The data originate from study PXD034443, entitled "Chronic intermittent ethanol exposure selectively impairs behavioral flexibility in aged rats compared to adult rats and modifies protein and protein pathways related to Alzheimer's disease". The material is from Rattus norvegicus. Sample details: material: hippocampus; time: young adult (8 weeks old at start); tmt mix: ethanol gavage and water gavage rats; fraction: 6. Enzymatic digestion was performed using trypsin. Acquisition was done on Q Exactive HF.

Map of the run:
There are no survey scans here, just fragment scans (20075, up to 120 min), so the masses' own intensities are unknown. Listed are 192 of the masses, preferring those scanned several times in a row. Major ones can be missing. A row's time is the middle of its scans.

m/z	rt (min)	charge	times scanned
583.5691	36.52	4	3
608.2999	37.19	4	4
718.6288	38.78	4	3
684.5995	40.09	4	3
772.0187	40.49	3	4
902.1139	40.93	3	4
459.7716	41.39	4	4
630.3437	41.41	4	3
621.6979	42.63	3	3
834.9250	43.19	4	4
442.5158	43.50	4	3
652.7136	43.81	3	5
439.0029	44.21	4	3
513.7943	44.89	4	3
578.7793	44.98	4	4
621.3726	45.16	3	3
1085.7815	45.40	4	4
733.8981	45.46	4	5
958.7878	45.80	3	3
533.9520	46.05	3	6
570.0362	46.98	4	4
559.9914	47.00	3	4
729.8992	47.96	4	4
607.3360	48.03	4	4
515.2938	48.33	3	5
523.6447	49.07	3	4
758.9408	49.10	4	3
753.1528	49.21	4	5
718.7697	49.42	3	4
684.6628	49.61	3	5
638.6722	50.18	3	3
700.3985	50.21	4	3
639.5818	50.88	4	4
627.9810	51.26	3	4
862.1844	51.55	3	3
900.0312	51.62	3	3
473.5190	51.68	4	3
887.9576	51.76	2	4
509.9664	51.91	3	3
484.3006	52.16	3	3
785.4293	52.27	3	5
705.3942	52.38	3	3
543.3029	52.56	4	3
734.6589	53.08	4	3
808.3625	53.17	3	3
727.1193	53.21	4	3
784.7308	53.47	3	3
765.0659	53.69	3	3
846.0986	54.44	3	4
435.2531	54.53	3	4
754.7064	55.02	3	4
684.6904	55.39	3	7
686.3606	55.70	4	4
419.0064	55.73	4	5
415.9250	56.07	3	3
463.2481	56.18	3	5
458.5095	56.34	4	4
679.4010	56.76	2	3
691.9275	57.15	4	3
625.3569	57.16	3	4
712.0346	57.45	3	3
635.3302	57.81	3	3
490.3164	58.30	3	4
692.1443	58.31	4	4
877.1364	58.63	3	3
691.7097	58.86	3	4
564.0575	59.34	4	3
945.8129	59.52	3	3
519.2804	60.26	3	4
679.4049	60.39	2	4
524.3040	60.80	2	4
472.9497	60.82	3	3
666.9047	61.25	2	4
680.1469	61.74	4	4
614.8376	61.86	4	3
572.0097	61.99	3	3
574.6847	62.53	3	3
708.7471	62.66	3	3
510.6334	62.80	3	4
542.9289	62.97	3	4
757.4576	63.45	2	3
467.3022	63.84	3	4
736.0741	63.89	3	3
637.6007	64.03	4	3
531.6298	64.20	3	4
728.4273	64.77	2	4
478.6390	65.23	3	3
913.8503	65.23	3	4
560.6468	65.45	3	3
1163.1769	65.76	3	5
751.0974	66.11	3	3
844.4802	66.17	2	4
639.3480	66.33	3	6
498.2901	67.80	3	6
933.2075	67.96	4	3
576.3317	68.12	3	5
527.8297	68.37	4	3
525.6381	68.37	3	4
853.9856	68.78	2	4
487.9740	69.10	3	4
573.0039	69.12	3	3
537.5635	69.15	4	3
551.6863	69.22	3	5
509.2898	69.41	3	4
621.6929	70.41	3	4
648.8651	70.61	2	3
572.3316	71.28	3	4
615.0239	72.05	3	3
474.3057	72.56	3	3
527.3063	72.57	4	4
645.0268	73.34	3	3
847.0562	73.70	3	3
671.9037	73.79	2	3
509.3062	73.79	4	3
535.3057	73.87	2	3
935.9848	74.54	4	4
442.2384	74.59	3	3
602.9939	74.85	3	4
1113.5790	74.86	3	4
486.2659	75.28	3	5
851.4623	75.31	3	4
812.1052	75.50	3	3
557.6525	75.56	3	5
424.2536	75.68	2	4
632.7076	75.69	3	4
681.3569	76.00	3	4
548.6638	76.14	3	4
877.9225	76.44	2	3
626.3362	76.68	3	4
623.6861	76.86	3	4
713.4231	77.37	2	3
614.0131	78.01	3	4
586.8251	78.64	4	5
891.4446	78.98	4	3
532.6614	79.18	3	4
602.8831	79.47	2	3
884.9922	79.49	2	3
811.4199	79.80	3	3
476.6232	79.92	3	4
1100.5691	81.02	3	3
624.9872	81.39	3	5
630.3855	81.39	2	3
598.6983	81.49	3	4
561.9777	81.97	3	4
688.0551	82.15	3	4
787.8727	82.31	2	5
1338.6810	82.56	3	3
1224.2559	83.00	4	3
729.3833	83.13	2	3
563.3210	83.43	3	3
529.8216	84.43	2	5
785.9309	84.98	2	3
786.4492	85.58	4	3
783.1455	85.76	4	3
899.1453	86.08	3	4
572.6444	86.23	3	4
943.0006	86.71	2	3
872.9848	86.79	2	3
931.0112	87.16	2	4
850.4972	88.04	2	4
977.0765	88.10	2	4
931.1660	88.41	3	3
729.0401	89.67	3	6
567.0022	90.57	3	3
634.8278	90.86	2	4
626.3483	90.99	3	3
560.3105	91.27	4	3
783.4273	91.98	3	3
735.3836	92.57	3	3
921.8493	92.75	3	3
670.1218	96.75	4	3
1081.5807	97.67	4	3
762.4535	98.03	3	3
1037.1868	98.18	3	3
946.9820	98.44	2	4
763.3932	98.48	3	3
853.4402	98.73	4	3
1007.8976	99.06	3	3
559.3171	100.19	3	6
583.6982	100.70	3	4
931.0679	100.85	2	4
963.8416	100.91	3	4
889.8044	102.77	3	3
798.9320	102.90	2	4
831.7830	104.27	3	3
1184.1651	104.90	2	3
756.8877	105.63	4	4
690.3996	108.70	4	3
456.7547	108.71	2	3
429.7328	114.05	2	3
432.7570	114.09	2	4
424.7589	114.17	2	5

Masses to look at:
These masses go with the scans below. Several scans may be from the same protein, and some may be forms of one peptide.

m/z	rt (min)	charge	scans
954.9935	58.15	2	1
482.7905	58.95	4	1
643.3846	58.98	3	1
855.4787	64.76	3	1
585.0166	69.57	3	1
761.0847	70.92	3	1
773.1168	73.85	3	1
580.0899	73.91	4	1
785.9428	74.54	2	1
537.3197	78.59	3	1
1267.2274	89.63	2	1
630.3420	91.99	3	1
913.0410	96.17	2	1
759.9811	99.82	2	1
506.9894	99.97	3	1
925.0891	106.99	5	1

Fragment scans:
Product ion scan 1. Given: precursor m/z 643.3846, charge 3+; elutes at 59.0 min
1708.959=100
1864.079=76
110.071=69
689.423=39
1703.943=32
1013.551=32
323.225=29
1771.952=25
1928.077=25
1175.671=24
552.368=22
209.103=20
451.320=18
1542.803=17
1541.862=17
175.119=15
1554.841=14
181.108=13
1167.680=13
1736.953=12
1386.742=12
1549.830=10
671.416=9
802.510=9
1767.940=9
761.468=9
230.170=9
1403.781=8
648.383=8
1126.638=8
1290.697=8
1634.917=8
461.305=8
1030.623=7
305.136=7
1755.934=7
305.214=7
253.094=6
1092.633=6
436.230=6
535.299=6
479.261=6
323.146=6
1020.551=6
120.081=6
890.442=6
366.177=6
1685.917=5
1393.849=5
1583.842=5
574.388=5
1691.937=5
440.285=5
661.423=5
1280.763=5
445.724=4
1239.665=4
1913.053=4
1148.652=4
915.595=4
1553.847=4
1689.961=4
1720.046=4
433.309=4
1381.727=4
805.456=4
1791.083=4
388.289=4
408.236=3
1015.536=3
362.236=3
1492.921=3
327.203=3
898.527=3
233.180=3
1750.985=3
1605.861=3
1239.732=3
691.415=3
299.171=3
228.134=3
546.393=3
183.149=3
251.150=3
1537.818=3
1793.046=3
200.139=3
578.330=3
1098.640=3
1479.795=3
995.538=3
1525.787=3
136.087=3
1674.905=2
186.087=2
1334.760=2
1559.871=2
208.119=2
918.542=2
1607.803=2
Possible sequences: {"HANIVLLHDIIHTK[TMTpro]": "99%"}
Fragment assignments: 110.071 = Imm-H; 689.423 = y3; 1013.551 = b9; 552.368 = y2; 209.103 = b2; 451.320 = y1; 181.108 = a2; 1167.680 = y7; 671.416 = y3-H2O; 802.510 = y4; 761.468 = b7; 648.383 = b6; 1126.638 = b10; 1030.623 = y6; 305.136 = b3-H2O; 305.214 = tag ion; 436.230 = b4; 535.299 = b5; 479.261 = int(LLHD); 323.146 = b3; 366.177 = int(LHD); 1393.849 = y9; 440.285 = int(NIVL); 1280.763 = y8; 915.595 = y5; 1720.046 = y12; 433.309 = y1-H2O; 1791.083 = y13; 408.236 = a4; 1492.921 = y10; 327.203 = int(NIV); 898.527 = b8; 1239.732 = b11; 299.171 = int(ANI); 1098.640 = a10; 995.538 = b9-H2O

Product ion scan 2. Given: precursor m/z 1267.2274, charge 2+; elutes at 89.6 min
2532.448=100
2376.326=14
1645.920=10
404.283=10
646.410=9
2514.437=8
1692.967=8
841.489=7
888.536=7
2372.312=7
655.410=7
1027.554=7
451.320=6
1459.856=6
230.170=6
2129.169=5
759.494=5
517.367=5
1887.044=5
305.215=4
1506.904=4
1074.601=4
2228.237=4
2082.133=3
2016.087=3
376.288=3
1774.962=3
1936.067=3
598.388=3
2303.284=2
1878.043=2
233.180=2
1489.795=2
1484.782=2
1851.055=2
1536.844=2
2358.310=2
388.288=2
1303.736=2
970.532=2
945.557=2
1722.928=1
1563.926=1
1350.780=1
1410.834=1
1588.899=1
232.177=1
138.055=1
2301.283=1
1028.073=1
Possible sequences: {"[TMTpro]-VLELEGEK[TMTpro]GEWGFK[TMTpro]": "99%"}
Fragment assignments: 1645.920 = y9; 404.283 = b1; 646.410 = b3; 1692.967 = b10; 841.489 = y4; 888.536 = b5; 655.410 = y3; 1027.554 = y6; 451.320 = y1; 1459.856 = y7; 759.494 = b4; 517.367 = b2; 305.215 = tag ion; 1506.904 = b8; 1074.601 = b7; 376.288 = a1; 1774.962 = y10; 1936.067 = b12; 598.388 = y2; 970.532 = y5; 945.557 = b6; 1563.926 = b9; 1588.899 = y8

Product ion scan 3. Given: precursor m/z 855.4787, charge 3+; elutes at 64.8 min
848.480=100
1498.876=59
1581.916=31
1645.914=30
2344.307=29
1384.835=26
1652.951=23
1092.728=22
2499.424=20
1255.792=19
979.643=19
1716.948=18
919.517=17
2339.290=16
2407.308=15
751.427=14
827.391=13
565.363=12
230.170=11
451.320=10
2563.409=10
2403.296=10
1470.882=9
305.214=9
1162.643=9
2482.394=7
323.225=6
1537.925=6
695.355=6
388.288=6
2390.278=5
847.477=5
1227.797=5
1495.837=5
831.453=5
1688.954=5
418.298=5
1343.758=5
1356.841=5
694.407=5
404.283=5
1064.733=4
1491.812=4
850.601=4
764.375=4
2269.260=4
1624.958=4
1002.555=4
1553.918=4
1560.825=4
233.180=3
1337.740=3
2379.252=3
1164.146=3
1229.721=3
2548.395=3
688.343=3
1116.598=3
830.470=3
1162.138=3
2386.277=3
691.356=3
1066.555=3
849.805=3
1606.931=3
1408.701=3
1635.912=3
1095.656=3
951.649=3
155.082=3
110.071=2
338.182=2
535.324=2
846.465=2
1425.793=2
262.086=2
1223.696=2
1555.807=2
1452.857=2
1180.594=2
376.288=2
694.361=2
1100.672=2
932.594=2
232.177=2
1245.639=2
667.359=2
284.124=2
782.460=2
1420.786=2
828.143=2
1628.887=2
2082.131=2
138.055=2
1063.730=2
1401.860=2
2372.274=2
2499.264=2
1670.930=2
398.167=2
Possible sequences: {"[TMTpro]-LK[TMTpro]EIYENM[Oxidation]APGENK[TMTpro]": "99%"}
Fragment assignments: 848.480 = y5; 1498.876 = b7; 1581.916 = b8-CH4SO; 1645.914 = b8; 1384.835 = b6; 1652.951 = b9-CH4SO; 1092.728 = b4; 1255.792 = b5; 979.643 = b3; 1716.948 = b9; 919.517 = y6; 751.427 = y4; 565.363 = y2; 451.320 = y1; 1470.882 = a7; 305.214 = tag ion; 1227.797 = a5; 831.453 = y5-NH3; 1688.954 = a9; 418.298 = b1; 1356.841 = a6; 694.407 = y3; 1064.733 = a4; 850.601 = b2; 1002.555 = y7-CH4SO; 1116.598 = y8-CH4SO; 830.470 = y5-H2O; 1066.555 = y7; 849.805 = parent-NH3+++; 1408.701 = y10-CH4SO; 951.649 = a3; 155.082 = int(PG); 262.086 = int(NM[Oxidation]); 1180.594 = y8; 1245.639 = y9-CH4SO; 284.124 = int(PGE); 1628.887 = b8-NH3; 398.167 = int(PGEN)

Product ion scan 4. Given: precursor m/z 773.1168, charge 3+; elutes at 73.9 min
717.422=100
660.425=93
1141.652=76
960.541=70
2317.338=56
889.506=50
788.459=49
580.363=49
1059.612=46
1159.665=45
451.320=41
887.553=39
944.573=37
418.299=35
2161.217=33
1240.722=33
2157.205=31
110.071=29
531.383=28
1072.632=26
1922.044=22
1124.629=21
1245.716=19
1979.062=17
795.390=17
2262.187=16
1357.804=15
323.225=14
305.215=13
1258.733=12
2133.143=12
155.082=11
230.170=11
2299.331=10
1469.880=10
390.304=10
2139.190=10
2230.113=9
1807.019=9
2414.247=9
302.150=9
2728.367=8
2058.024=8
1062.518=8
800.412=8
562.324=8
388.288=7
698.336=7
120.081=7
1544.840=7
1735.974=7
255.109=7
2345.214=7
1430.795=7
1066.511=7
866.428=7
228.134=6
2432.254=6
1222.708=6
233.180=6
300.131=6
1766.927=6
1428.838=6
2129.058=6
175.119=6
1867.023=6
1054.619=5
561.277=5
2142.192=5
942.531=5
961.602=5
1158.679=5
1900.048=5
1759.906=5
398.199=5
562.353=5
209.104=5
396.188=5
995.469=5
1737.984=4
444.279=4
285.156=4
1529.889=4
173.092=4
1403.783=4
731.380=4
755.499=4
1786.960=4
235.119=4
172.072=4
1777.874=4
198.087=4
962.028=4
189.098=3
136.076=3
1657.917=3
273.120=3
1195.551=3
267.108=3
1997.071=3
Possible sequences: {"[TMTpro]-IIEINGQSVVATAHEK[TMTpro]": "99%"}
Fragment assignments: 717.422 = y3; 660.425 = b3; 1141.652 = b8-H2O; 960.541 = y6; 2317.338 = parent; 889.506 = y5; 788.459 = y4; 580.363 = y2; 1059.612 = y7; 1159.665 = b8; 451.320 = y1; 887.553 = b5; 944.573 = b6; 418.299 = b1; 1240.722 = b9-H2O; 110.071 = Imm-H; 531.383 = b2; 1072.632 = b7; 1245.716 = y9; 1357.804 = b10; 305.215 = tag ion; 1258.733 = b9; 155.082 = int(AT-H2O); 390.304 = a1; 1544.840 = y12; 255.109 = int(GQS-H2O); 1430.795 = y11; 228.134 = int(IN); 300.131 = int(NGQ); 1428.838 = b11; 1867.023 = b15; 1054.619 = b7-H2O; 942.531 = y6-H2O; 1158.679 = y8; 1900.048 = y15; 562.353 = y2-H2O; 209.104 = int(AH); 1737.984 = b14; 285.156 = int(ING); 1529.889 = b12; 173.092 = int(AT); 755.499 = b4-H2O; 1786.960 = y14; 172.072 = int(NG); 1657.917 = y13; 273.120 = int(GQS); 267.108 = int(HE)

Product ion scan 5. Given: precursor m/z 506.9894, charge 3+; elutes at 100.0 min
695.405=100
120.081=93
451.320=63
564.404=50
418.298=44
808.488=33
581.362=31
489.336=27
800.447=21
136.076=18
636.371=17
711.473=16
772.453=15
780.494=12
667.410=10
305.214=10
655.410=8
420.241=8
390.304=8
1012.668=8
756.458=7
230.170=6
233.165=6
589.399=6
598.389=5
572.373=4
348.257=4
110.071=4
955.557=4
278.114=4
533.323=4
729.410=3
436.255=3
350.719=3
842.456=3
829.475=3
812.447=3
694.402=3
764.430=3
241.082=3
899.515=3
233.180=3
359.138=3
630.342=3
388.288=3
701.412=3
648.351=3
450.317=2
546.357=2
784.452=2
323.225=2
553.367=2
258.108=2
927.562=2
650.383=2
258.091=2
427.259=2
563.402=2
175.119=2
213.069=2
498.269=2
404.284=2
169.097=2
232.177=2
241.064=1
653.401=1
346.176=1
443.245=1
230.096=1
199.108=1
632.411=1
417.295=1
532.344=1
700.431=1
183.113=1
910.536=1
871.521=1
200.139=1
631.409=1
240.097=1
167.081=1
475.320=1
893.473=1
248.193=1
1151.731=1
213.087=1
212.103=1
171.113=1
Possible sequences: {"[TMTpro]-LYNLFLK[TMTpro]": "99%"}
Fragment assignments: 695.405 = b3; 120.081 = Imm-F; 451.320 = y1; 564.404 = y2; 418.298 = b1; 808.488 = b4; 581.362 = b2; 136.076 = Imm-Y; 711.473 = y3; 780.494 = a4; 667.410 = a3; 305.214 = tag ion; 390.304 = a1; 955.557 = b5; 278.114 = int(YN); 553.367 = a2; 927.562 = a5

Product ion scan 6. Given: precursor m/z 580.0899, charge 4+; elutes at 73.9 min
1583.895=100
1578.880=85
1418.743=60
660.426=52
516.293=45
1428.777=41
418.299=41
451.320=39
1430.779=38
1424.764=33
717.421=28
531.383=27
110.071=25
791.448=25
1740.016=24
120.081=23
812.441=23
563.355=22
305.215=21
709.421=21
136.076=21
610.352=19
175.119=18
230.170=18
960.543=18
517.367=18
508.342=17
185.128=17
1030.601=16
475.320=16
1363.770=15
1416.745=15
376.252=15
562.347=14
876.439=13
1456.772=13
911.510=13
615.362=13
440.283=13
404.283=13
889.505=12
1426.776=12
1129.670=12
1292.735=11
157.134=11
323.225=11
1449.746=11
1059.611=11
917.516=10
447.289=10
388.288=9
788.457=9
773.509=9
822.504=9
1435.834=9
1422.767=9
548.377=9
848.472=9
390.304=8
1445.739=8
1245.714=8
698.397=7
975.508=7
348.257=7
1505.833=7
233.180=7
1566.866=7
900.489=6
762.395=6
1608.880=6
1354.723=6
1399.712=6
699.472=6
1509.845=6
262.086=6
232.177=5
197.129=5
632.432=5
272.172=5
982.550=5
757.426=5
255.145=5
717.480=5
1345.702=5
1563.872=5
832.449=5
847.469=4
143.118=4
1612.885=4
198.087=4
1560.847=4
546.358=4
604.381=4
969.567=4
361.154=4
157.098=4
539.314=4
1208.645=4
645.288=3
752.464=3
Same neutral mass as scan 4, at another charge and at about the same time. Recurring here: that scan's b3, y1, y3, y4, y5, y6, y7 and y9.
Possible sequences: {"[TMTpro]-IIEINGQSVVATAHEK[TMTpro]": "99%"}
Fragment assignments: 1583.895 = b13-NH3; 660.426 = b3; 418.299 = b1; 451.320 = y1; 717.421 = y3; 531.383 = b2; 110.071 = Imm-H; 305.215 = tag ion; 960.543 = y6; 562.347 = y2-H2O; 889.505 = y5; 1059.611 = y7; 788.457 = y4; 773.509 = b4; 390.304 = a1; 1245.714 = y9; 632.432 = a3

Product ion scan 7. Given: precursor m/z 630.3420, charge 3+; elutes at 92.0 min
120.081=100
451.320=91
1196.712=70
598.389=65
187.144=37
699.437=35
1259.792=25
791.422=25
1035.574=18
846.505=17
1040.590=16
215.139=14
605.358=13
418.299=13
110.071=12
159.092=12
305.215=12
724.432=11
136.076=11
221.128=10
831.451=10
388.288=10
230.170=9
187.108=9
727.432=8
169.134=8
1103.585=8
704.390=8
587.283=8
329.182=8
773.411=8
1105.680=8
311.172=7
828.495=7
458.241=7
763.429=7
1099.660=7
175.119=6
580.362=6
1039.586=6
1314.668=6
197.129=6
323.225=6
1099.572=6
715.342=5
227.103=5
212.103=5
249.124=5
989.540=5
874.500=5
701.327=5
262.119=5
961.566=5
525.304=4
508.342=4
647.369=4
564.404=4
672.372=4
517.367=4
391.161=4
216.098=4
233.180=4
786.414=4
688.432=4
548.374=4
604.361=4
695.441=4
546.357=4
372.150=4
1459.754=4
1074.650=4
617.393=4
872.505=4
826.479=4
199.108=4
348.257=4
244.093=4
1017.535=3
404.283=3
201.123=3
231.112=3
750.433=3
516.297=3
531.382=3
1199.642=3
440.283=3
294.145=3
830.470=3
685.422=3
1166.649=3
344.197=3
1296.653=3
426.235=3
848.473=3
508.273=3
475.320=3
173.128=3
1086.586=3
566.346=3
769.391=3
Possible sequences: {"TLNPVFNEQFTFK[TMTpro]": "99%"}
Fragment assignments: 120.081 = Imm-F; 451.320 = y1; 598.389 = y2; 187.144 = a2; 699.437 = y3; 846.505 = y4; 215.139 = b2; 305.215 = tag ion; 221.128 = int(FT-CO); 587.283 = int(PVFNE); 329.182 = b3; 311.172 = b3-H2O; 828.495 = y4-H2O; 458.241 = int(NPVF); 197.129 = b2-H2O; 715.342 = int(PVFNEQ); 212.103 = int(NP); 249.124 = int(FT); 262.119 = int(FN); 525.304 = b5; 672.372 = b6; 391.161 = int(FNE); 216.098 = int(NE-CO); 786.414 = b7; 372.150 = int(NEQ); 244.093 = int(NE); 231.112 = int(FT-H2O); 1199.642 = y7-H2O; 344.197 = int(PVF); 426.235 = b4; 508.273 = b5-NH3; 1086.586 = y6-NH3; 769.391 = b7-NH3

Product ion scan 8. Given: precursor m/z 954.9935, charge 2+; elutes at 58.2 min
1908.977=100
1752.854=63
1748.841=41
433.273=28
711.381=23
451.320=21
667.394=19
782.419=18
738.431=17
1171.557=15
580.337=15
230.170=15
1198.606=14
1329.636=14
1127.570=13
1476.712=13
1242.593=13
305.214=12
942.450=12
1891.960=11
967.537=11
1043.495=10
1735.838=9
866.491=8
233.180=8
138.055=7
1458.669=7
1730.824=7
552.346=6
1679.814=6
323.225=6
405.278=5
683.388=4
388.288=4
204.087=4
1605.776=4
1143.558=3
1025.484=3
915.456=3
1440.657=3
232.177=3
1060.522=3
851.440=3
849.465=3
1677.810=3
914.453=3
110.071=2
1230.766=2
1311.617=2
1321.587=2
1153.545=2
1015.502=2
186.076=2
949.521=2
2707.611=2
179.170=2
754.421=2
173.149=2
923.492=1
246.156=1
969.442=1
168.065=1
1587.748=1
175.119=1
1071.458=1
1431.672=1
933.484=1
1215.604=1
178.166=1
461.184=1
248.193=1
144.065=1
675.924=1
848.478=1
Possible sequences: {"[TMTpro]-QFMAC[Carbamidomethyl]TQASEK[TMTpro]": "99%"}
Fragment assignments: 1908.977 = parent; 433.273 = b1; 711.381 = b3; 451.320 = y1; 667.394 = y3; 782.419 = b4; 738.431 = y4; 1171.557 = b7; 580.337 = b2; 1198.606 = y8; 1329.636 = b9; 1127.570 = y7; 1476.712 = y10; 1242.593 = b8; 305.214 = tag ion; 942.450 = b5; 967.537 = y6; 1043.495 = b6; 866.491 = y5; 1458.669 = b10; 552.346 = a2; 405.278 = a1; 683.388 = a3; 1143.558 = a7; 1025.484 = b6-H2O; 915.456 = a5 13C; 1440.657 = b10-H2O; 849.465 = y5-NH3; 914.453 = a5; 1311.617 = b9-H2O; 1153.545 = b7-H2O; 1015.502 = a6; 949.521 = y6-H2O; 754.421 = a4; 461.184 = int(AC[Carbamidomethyl]TQ); 848.478 = y5-H2O

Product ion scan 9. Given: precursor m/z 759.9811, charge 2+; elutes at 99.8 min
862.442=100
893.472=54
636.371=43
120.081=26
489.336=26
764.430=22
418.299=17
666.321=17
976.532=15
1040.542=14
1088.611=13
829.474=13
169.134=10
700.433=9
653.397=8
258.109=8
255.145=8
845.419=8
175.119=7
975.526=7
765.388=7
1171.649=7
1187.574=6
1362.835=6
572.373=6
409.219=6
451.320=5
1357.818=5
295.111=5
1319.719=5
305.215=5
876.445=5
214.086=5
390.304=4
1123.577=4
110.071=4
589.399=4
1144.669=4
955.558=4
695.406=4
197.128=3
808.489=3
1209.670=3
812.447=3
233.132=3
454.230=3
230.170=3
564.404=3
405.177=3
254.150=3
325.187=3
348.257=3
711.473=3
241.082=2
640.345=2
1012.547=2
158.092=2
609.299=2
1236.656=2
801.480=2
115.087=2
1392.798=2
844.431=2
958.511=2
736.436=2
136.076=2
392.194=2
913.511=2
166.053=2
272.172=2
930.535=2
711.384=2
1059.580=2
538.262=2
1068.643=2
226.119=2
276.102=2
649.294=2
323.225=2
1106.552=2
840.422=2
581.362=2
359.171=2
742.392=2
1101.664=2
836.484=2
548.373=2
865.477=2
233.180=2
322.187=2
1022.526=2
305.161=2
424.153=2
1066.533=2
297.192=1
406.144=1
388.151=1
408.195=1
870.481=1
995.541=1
The same neutral mass as scan 5, at another charge and at about the same time. The peaks in common include scan 5's b1, b2, b3, b4, b5, y1, y2 and y3.
Possible sequences: {"[TMTpro]-LYNLFLK[TMTpro]": "90%"}
Fragment assignments: 120.081 = Imm-F; 418.299 = b1; 451.320 = y1; 305.215 = tag ion; 390.304 = a1; 955.558 = b5; 695.406 = b3; 808.489 = b4; 564.404 = y2; 711.473 = y3; 136.076 = Imm-Y; 1068.643 = b6; 581.362 = b2; 1101.664 = y6
Further peaks fit a co-eluting peptide: [TMTpro]-LAM[Oxidation]QEFM[Oxidation]ILPVGAESFR, charge 3, m/z 759.06; its peaks: 175.119 = y1; 322.187 = y2; 409.219 = y3; 489.336 = b2; 538.262 = y4; 609.299 = y5; 636.371 = b3; 666.321 = y6; 764.430 = b4; 765.388 = y7; 862.442 = y8; 893.472 = b5; 975.526 = y9; 1040.542 = b6; 1088.611 = y10; 1187.574 = b7

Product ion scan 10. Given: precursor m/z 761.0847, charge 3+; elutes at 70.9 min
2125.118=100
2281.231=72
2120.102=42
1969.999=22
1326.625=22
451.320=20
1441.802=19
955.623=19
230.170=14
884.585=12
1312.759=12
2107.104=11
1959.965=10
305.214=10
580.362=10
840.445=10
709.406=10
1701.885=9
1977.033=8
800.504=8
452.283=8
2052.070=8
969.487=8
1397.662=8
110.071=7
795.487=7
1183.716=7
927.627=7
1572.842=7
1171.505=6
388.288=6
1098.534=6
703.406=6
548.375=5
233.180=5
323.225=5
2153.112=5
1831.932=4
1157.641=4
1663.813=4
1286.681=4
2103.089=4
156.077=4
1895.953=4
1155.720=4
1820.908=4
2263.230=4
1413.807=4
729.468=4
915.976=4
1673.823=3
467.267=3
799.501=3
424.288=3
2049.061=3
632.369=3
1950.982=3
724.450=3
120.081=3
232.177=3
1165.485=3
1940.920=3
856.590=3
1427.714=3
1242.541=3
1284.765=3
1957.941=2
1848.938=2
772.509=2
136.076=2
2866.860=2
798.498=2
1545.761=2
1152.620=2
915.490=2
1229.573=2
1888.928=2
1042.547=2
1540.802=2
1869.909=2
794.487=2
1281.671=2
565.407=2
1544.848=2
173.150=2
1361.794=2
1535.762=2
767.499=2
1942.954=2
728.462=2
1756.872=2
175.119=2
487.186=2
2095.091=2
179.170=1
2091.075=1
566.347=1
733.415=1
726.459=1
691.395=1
Possible sequences: {"[TMTpro]-FK[TMTpro]APMEEMEEK[TMTpro]": "99%"}
Fragment assignments: 2281.231 = parent; 1326.625 = y8; 451.320 = y1; 1441.802 = b7; 955.623 = b3; 884.585 = b2; 1312.759 = b6; 305.214 = tag ion; 580.362 = y2; 840.445 = y4; 709.406 = y3; 1701.885 = b9; 452.283 = b1; 969.487 = y5; 1397.662 = y9; 1183.716 = b5; 927.627 = a3; 1572.842 = b8; 1098.534 = y6; 1155.720 = a5; 1413.807 = a7; 915.976 = b10++; 424.288 = a1; 120.081 = Imm-F; 856.590 = a2; 1284.765 = a6; 915.490 = y10++; 1229.573 = y7; 1544.848 = a8; 487.186 = int(PMEE); 691.395 = y3-H2O

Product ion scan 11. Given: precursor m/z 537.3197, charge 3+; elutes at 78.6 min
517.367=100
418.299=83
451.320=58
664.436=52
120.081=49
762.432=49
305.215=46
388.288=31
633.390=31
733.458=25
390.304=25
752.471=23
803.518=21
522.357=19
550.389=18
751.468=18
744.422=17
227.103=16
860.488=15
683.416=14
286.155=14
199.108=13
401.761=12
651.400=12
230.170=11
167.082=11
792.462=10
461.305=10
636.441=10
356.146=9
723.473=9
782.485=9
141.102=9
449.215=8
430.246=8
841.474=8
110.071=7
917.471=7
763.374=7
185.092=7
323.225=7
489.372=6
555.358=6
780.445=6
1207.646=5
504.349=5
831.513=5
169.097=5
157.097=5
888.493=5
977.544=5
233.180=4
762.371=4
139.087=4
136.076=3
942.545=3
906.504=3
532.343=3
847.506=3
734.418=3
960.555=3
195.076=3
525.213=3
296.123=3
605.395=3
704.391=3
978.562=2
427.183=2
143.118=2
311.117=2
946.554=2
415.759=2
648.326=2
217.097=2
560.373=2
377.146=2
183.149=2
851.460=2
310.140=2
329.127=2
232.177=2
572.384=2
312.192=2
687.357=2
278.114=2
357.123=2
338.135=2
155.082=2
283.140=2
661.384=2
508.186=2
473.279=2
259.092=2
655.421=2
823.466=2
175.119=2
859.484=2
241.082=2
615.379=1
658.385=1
Possible sequences: unassigned

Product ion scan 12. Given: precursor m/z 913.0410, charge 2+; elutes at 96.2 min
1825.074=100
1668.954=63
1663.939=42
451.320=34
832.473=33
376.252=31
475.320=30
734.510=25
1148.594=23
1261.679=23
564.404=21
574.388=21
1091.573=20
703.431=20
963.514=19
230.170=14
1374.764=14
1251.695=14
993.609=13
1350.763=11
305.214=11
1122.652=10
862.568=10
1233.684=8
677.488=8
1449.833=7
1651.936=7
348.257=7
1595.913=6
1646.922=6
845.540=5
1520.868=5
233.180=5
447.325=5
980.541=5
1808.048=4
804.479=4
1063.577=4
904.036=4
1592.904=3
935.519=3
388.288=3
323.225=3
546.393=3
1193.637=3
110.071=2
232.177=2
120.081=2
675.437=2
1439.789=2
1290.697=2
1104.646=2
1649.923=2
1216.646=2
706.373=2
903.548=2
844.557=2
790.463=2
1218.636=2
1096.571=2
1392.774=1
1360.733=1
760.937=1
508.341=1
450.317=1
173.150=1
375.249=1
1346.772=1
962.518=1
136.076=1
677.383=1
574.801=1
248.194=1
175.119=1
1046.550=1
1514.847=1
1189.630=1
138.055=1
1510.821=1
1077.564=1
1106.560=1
Possible sequences: {"[TMTpro]-AVVEEMQGLLK[TMTpro]": "99%"}
Fragment assignments: 1825.074 = parent; 451.320 = y1; 832.473 = b5; 376.252 = b1; 475.320 = b2; 734.510 = y4; 1148.594 = b8; 1261.679 = b9; 564.404 = y2; 574.388 = b3; 1091.573 = b7; 703.431 = b4; 963.514 = b6; 1374.764 = b10; 1251.695 = y8; 993.609 = y6; 1350.763 = y9; 305.214 = tag ion; 1122.652 = y7; 862.568 = y5; 1233.684 = y8-H2O; 677.488 = y3; 1449.833 = y10; 348.257 = a1; 845.540 = y5-NH3; 447.325 = a2; 804.479 = a5; 1063.577 = a7; 904.036 = parent-H2O++; 935.519 = a6; 546.393 = a3; 675.437 = a4; 1104.646 = y7-H2O; 1346.772 = a10

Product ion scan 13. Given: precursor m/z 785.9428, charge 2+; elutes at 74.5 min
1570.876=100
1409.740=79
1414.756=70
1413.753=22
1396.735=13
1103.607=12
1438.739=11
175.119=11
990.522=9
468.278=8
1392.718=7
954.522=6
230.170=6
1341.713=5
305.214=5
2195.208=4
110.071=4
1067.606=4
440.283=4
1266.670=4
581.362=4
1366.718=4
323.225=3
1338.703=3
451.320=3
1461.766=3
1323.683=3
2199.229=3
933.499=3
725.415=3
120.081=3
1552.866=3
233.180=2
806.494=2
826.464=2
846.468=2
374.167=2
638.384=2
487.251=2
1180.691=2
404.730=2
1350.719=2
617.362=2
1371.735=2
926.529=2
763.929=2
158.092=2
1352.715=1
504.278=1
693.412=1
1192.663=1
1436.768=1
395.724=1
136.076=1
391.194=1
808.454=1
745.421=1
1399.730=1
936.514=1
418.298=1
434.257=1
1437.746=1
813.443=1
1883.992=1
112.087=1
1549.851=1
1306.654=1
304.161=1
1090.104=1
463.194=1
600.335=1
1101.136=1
Possible sequences: {"[TMTpro]-YLGSTQLLSER": "99%"}
Fragment assignments: 1570.876 = parent; 1103.607 = y10; 175.119 = y1; 990.522 = y9; 468.278 = b1; 954.522 = b6; 305.214 = tag ion; 1067.606 = b7; 440.283 = a1; 581.362 = b2; 933.499 = y8; 725.415 = b4; 826.464 = b5; 846.468 = y7; 374.167 = y3-NH3; 638.384 = b3; 487.251 = y4-NH3; 1180.691 = b8; 617.362 = y5; 926.529 = a6; 158.092 = y1-NH3; 504.278 = y4; 136.076 = Imm-Y; 391.194 = y3; 808.454 = b5-H2O; 745.421 = y6; 936.514 = b6-H2O; 112.087 = Imm-R-NH3; 304.161 = y2; 600.335 = y5-NH3

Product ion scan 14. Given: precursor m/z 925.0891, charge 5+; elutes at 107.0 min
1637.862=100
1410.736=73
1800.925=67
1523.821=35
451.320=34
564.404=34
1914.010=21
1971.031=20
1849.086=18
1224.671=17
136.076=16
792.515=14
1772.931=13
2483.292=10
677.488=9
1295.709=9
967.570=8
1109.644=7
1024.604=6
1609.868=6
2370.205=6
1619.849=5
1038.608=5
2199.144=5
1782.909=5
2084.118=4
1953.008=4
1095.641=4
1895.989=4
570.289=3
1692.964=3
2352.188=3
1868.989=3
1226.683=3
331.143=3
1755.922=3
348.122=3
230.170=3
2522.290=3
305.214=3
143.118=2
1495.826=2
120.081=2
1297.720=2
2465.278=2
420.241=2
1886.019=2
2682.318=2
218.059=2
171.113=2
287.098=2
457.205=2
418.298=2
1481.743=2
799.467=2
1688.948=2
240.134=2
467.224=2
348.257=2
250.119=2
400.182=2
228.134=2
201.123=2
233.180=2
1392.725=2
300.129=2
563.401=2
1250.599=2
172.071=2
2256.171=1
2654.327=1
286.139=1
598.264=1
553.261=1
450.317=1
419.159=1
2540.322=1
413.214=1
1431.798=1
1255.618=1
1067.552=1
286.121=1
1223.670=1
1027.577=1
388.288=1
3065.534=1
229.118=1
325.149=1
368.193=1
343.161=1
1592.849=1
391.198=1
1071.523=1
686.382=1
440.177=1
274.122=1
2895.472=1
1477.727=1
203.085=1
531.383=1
Possible sequences: {"[TMTpro]-DK[TMTpro]DAADADINYIGLDGNIGC[Carbamidomethyl]LVNGAGLAMATMDIIK[TMTpro]": "99%"}
Fragment assignments: 1637.862 = b10; 1410.736 = b8; 1800.925 = b11; 1523.821 = b9; 451.320 = y1; 564.404 = y2; 1914.010 = b12; 1971.031 = b13; 1224.671 = b6; 136.076 = Imm-Y; 792.515 = y4; 1772.931 = a11; 2483.292 = b18; 677.488 = y3; 1295.709 = b7; 967.570 = b3; 1109.644 = b5; 1024.604 = y6; 1609.868 = a10; 2370.205 = b17; 1619.849 = b10-H2O; 1038.608 = b4; 2199.144 = b15; 1782.909 = b11-H2O; 2084.118 = b14; 1953.008 = b13-H2O; 1095.641 = y7; 1895.989 = b12-H2O; 2352.188 = b17-H2O; 1226.683 = y8; 331.143 = int(IGC[Carbamidomethyl]); 348.122 = int(TMD); 2522.290 = b19-H2O; 305.214 = tag ion; 143.118 = int(IG-CO); 1495.826 = a9; 1297.720 = y9; 2465.278 = b18-H2O; 420.241 = b1; 1886.019 = a12; 2682.318 = b20-H2O; 218.059 = int(GC[Carbamidomethyl]); 171.113 = int(IG); 287.098 = int(DGN); 400.182 = int(LDGN); 228.134 = int(IN); 201.123 = int(DI-CO); 1392.725 = b8-H2O; 300.129 = int(NGAG); 172.071 = int(GN); 2256.171 = b16; 286.139 = int(GLD); 419.159 = int(ATMD); 2540.322 = b19; 3065.534 = b24-H2O; 229.118 = int(DI); 343.161 = int(DIN); 391.198 = int(INY); 274.122 = int(C[Carbamidomethyl]L); 2895.472 = b22-NH3; 203.085 = int(AM)

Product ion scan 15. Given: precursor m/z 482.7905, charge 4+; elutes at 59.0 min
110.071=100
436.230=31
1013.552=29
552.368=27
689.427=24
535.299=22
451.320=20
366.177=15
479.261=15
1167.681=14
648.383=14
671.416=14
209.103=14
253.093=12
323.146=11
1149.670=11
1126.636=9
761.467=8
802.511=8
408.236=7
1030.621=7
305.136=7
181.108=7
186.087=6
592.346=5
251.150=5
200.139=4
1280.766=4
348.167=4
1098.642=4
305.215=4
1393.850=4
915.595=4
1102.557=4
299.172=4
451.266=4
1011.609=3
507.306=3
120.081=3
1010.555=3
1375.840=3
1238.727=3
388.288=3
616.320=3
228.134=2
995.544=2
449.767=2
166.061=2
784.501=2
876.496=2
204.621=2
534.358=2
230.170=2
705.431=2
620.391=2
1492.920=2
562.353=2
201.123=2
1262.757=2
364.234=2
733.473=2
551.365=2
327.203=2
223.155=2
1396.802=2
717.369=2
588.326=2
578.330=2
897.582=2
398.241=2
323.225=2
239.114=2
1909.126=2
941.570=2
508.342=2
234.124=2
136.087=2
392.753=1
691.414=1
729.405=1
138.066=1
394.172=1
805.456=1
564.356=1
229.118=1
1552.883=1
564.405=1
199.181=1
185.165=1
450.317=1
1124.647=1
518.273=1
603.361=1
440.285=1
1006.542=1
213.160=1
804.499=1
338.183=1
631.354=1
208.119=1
The same neutral mass as scan 1, at another charge and at about the same time. The peaks in common include scan 1's y3, y4, y5, y6, y7, y8, y9 and y10.
Possible sequences: {"HANIVLLHDIIHTK[TMTpro]": "99%"}
Fragment assignments: 110.071 = Imm-H; 436.230 = b4; 1013.552 = b9; 552.368 = y2; 689.427 = y3; 535.299 = b5; 451.320 = y1; 366.177 = int(LHD); 479.261 = int(LLHD); 1167.681 = y7; 648.383 = b6; 671.416 = y3-H2O; 209.103 = b2; 253.093 = int(HD); 323.146 = b3; 1149.670 = y7-H2O; 1126.636 = b10; 761.467 = b7; 802.511 = y4; 408.236 = a4; 1030.621 = y6; 305.136 = b3-H2O; 181.108 = a2; 186.087 = int(AN); 251.150 = int(LH); 200.139 = int(NI-CO); 1280.766 = y8; 1098.642 = a10; 305.215 = tag ion; 1393.850 = y9; 915.595 = y5; 299.172 = int(ANI); 507.306 = y6-NH3++; 1375.840 = y9-H2O; 228.134 = int(NI); 995.544 = b9-H2O; 449.767 = b8++; 784.501 = y4-H2O; 534.358 = y2-H2O; 620.391 = a6; 1492.920 = y10; 201.123 = int(DI-CO); 1262.757 = y8-H2O; 364.234 = int(LLH); 733.473 = a7; 327.203 = int(NIV); 223.155 = int(LH-CO); 897.582 = y5-H2O; 398.241 = int(ANIV); 239.114 = int(HT); 392.753 = y4-H2O++; 229.118 = int(DI); 185.165 = int(IV-CO); 518.273 = b5-NH3; 440.285 = int(NIVL); 213.160 = int(IV); 631.354 = b6-NH3

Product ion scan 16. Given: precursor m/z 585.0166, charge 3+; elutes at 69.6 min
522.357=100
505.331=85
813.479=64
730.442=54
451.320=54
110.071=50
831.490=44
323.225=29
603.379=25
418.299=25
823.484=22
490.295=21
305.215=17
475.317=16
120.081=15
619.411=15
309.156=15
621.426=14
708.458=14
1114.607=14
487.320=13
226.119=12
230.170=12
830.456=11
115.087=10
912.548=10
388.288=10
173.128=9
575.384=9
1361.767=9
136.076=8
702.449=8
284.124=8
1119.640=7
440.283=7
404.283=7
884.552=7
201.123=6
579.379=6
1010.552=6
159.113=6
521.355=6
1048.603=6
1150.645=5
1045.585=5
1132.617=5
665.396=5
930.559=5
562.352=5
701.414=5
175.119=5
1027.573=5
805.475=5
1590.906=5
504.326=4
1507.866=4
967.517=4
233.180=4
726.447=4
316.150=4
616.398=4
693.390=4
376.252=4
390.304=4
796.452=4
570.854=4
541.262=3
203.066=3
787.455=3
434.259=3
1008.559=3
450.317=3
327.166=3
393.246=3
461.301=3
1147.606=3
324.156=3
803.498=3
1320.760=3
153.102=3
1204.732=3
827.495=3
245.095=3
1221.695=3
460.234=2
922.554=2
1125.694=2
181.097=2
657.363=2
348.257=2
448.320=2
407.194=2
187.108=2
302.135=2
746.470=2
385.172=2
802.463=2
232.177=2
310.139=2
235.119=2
Possible sequences: {"[TMTpro]-LSPQTVN[Deamidated]SVAK[TMTpro]": "99%"}
Fragment assignments: 522.357 = y2; 505.331 = b2; 813.479 = b5-H2O; 730.442 = b4; 451.320 = y1; 831.490 = b5; 418.299 = b1; 823.484 = y5; 305.215 = tag ion; 309.156 = int(PQT-H2O); 621.426 = y3; 708.458 = y4; 1114.607 = b8-H2O; 487.320 = b2-H2O; 226.119 = int(PQ); 912.548 = b6-H2O; 173.128 = int(TV-CO); 702.449 = a4; 284.124 = int(VN[Deamidated]S-H2O); 201.123 = int(TV); 159.113 = int(SV-CO); 1045.585 = b7; 1132.617 = b8; 930.559 = b6; 1027.573 = b7-H2O; 805.475 = y5-H2O; 316.150 = int(TVN[Deamidated]); 390.304 = a1; 541.262 = int(PQTVN[Deamidated]); 203.066 = int(N[Deamidated]S); 327.166 = int(PQT); 803.498 = a5; 922.554 = y6; 187.108 = int(SV); 302.135 = int(VN[Deamidated]S)

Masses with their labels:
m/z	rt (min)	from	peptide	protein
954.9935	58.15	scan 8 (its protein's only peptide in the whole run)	[TMTpro]-QFMAC[Carbamidomethyl]TQASEK[TMTpro]	Dcun1d2 (rests on one peptide)
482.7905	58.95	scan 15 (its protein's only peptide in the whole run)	HANIVLLHDIIHTK[TMTpro]	Cdk14 (rests on one peptide)
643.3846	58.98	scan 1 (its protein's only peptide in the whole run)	HANIVLLHDIIHTK[TMTpro]	Cdk14 (rests on one peptide)
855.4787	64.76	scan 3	[TMTpro]-LK[TMTpro]EIYENM[Oxidation]APGENK[TMTpro]	Psmd2
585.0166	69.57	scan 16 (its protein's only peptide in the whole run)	[TMTpro]-LSPQTVN[Deamidated]SVAK[TMTpro]	Sri (rests on one peptide)
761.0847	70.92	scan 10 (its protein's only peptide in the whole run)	[TMTpro]-FK[TMTpro]APMEEMEEK[TMTpro]	Ppp1r16b (rests on one peptide)
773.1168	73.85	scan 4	[TMTpro]-IIEINGQSVVATAHEK[TMTpro]	Apba2
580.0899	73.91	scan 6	[TMTpro]-IIEINGQSVVATAHEK[TMTpro]	Apba2
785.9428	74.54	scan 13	[TMTpro]-YLGSTQLLSER	Apba2 (or a close relative)
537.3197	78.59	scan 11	unlabelled	-
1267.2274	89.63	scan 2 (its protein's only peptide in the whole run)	[TMTpro]-VLELEGEK[TMTpro]GEWGFK[TMTpro]	Cops2 (rests on one peptide)
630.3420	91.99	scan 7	TLNPVFNEQFTFK[TMTpro]	Syt1
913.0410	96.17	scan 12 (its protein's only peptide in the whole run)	[TMTpro]-AVVEEMQGLLK[TMTpro]	Tbl2 (rests on one peptide)
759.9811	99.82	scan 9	[TMTpro]-LYNLFLK[TMTpro]	Sucla2
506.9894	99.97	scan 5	[TMTpro]-LYNLFLK[TMTpro]	Sucla2
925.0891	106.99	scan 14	[TMTpro]-DK[TMTpro]DAADADINYIGLDGNIGC[Carbamidomethyl]LVNGAGLAMATMDIIK[TMTpro]	Sucla2

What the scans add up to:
- Scans 4, 6 and 13: 2 peptides of Amyloid-beta A4 precursor protein-binding family A member 2 (Apba2, O35431). These scans cover residues 377-387 and 701-716 of its 750 residues. 1 of the peptides could also come from a close relative.
- Scans 5, 9 and 14: 2 peptides of Succinate--CoA ligase [ADP-forming] subunit beta, mitochondrial (Sucla2, A0A8I6A1U8). These scans cover residues 245-251 and 289-324 of its 451 residues.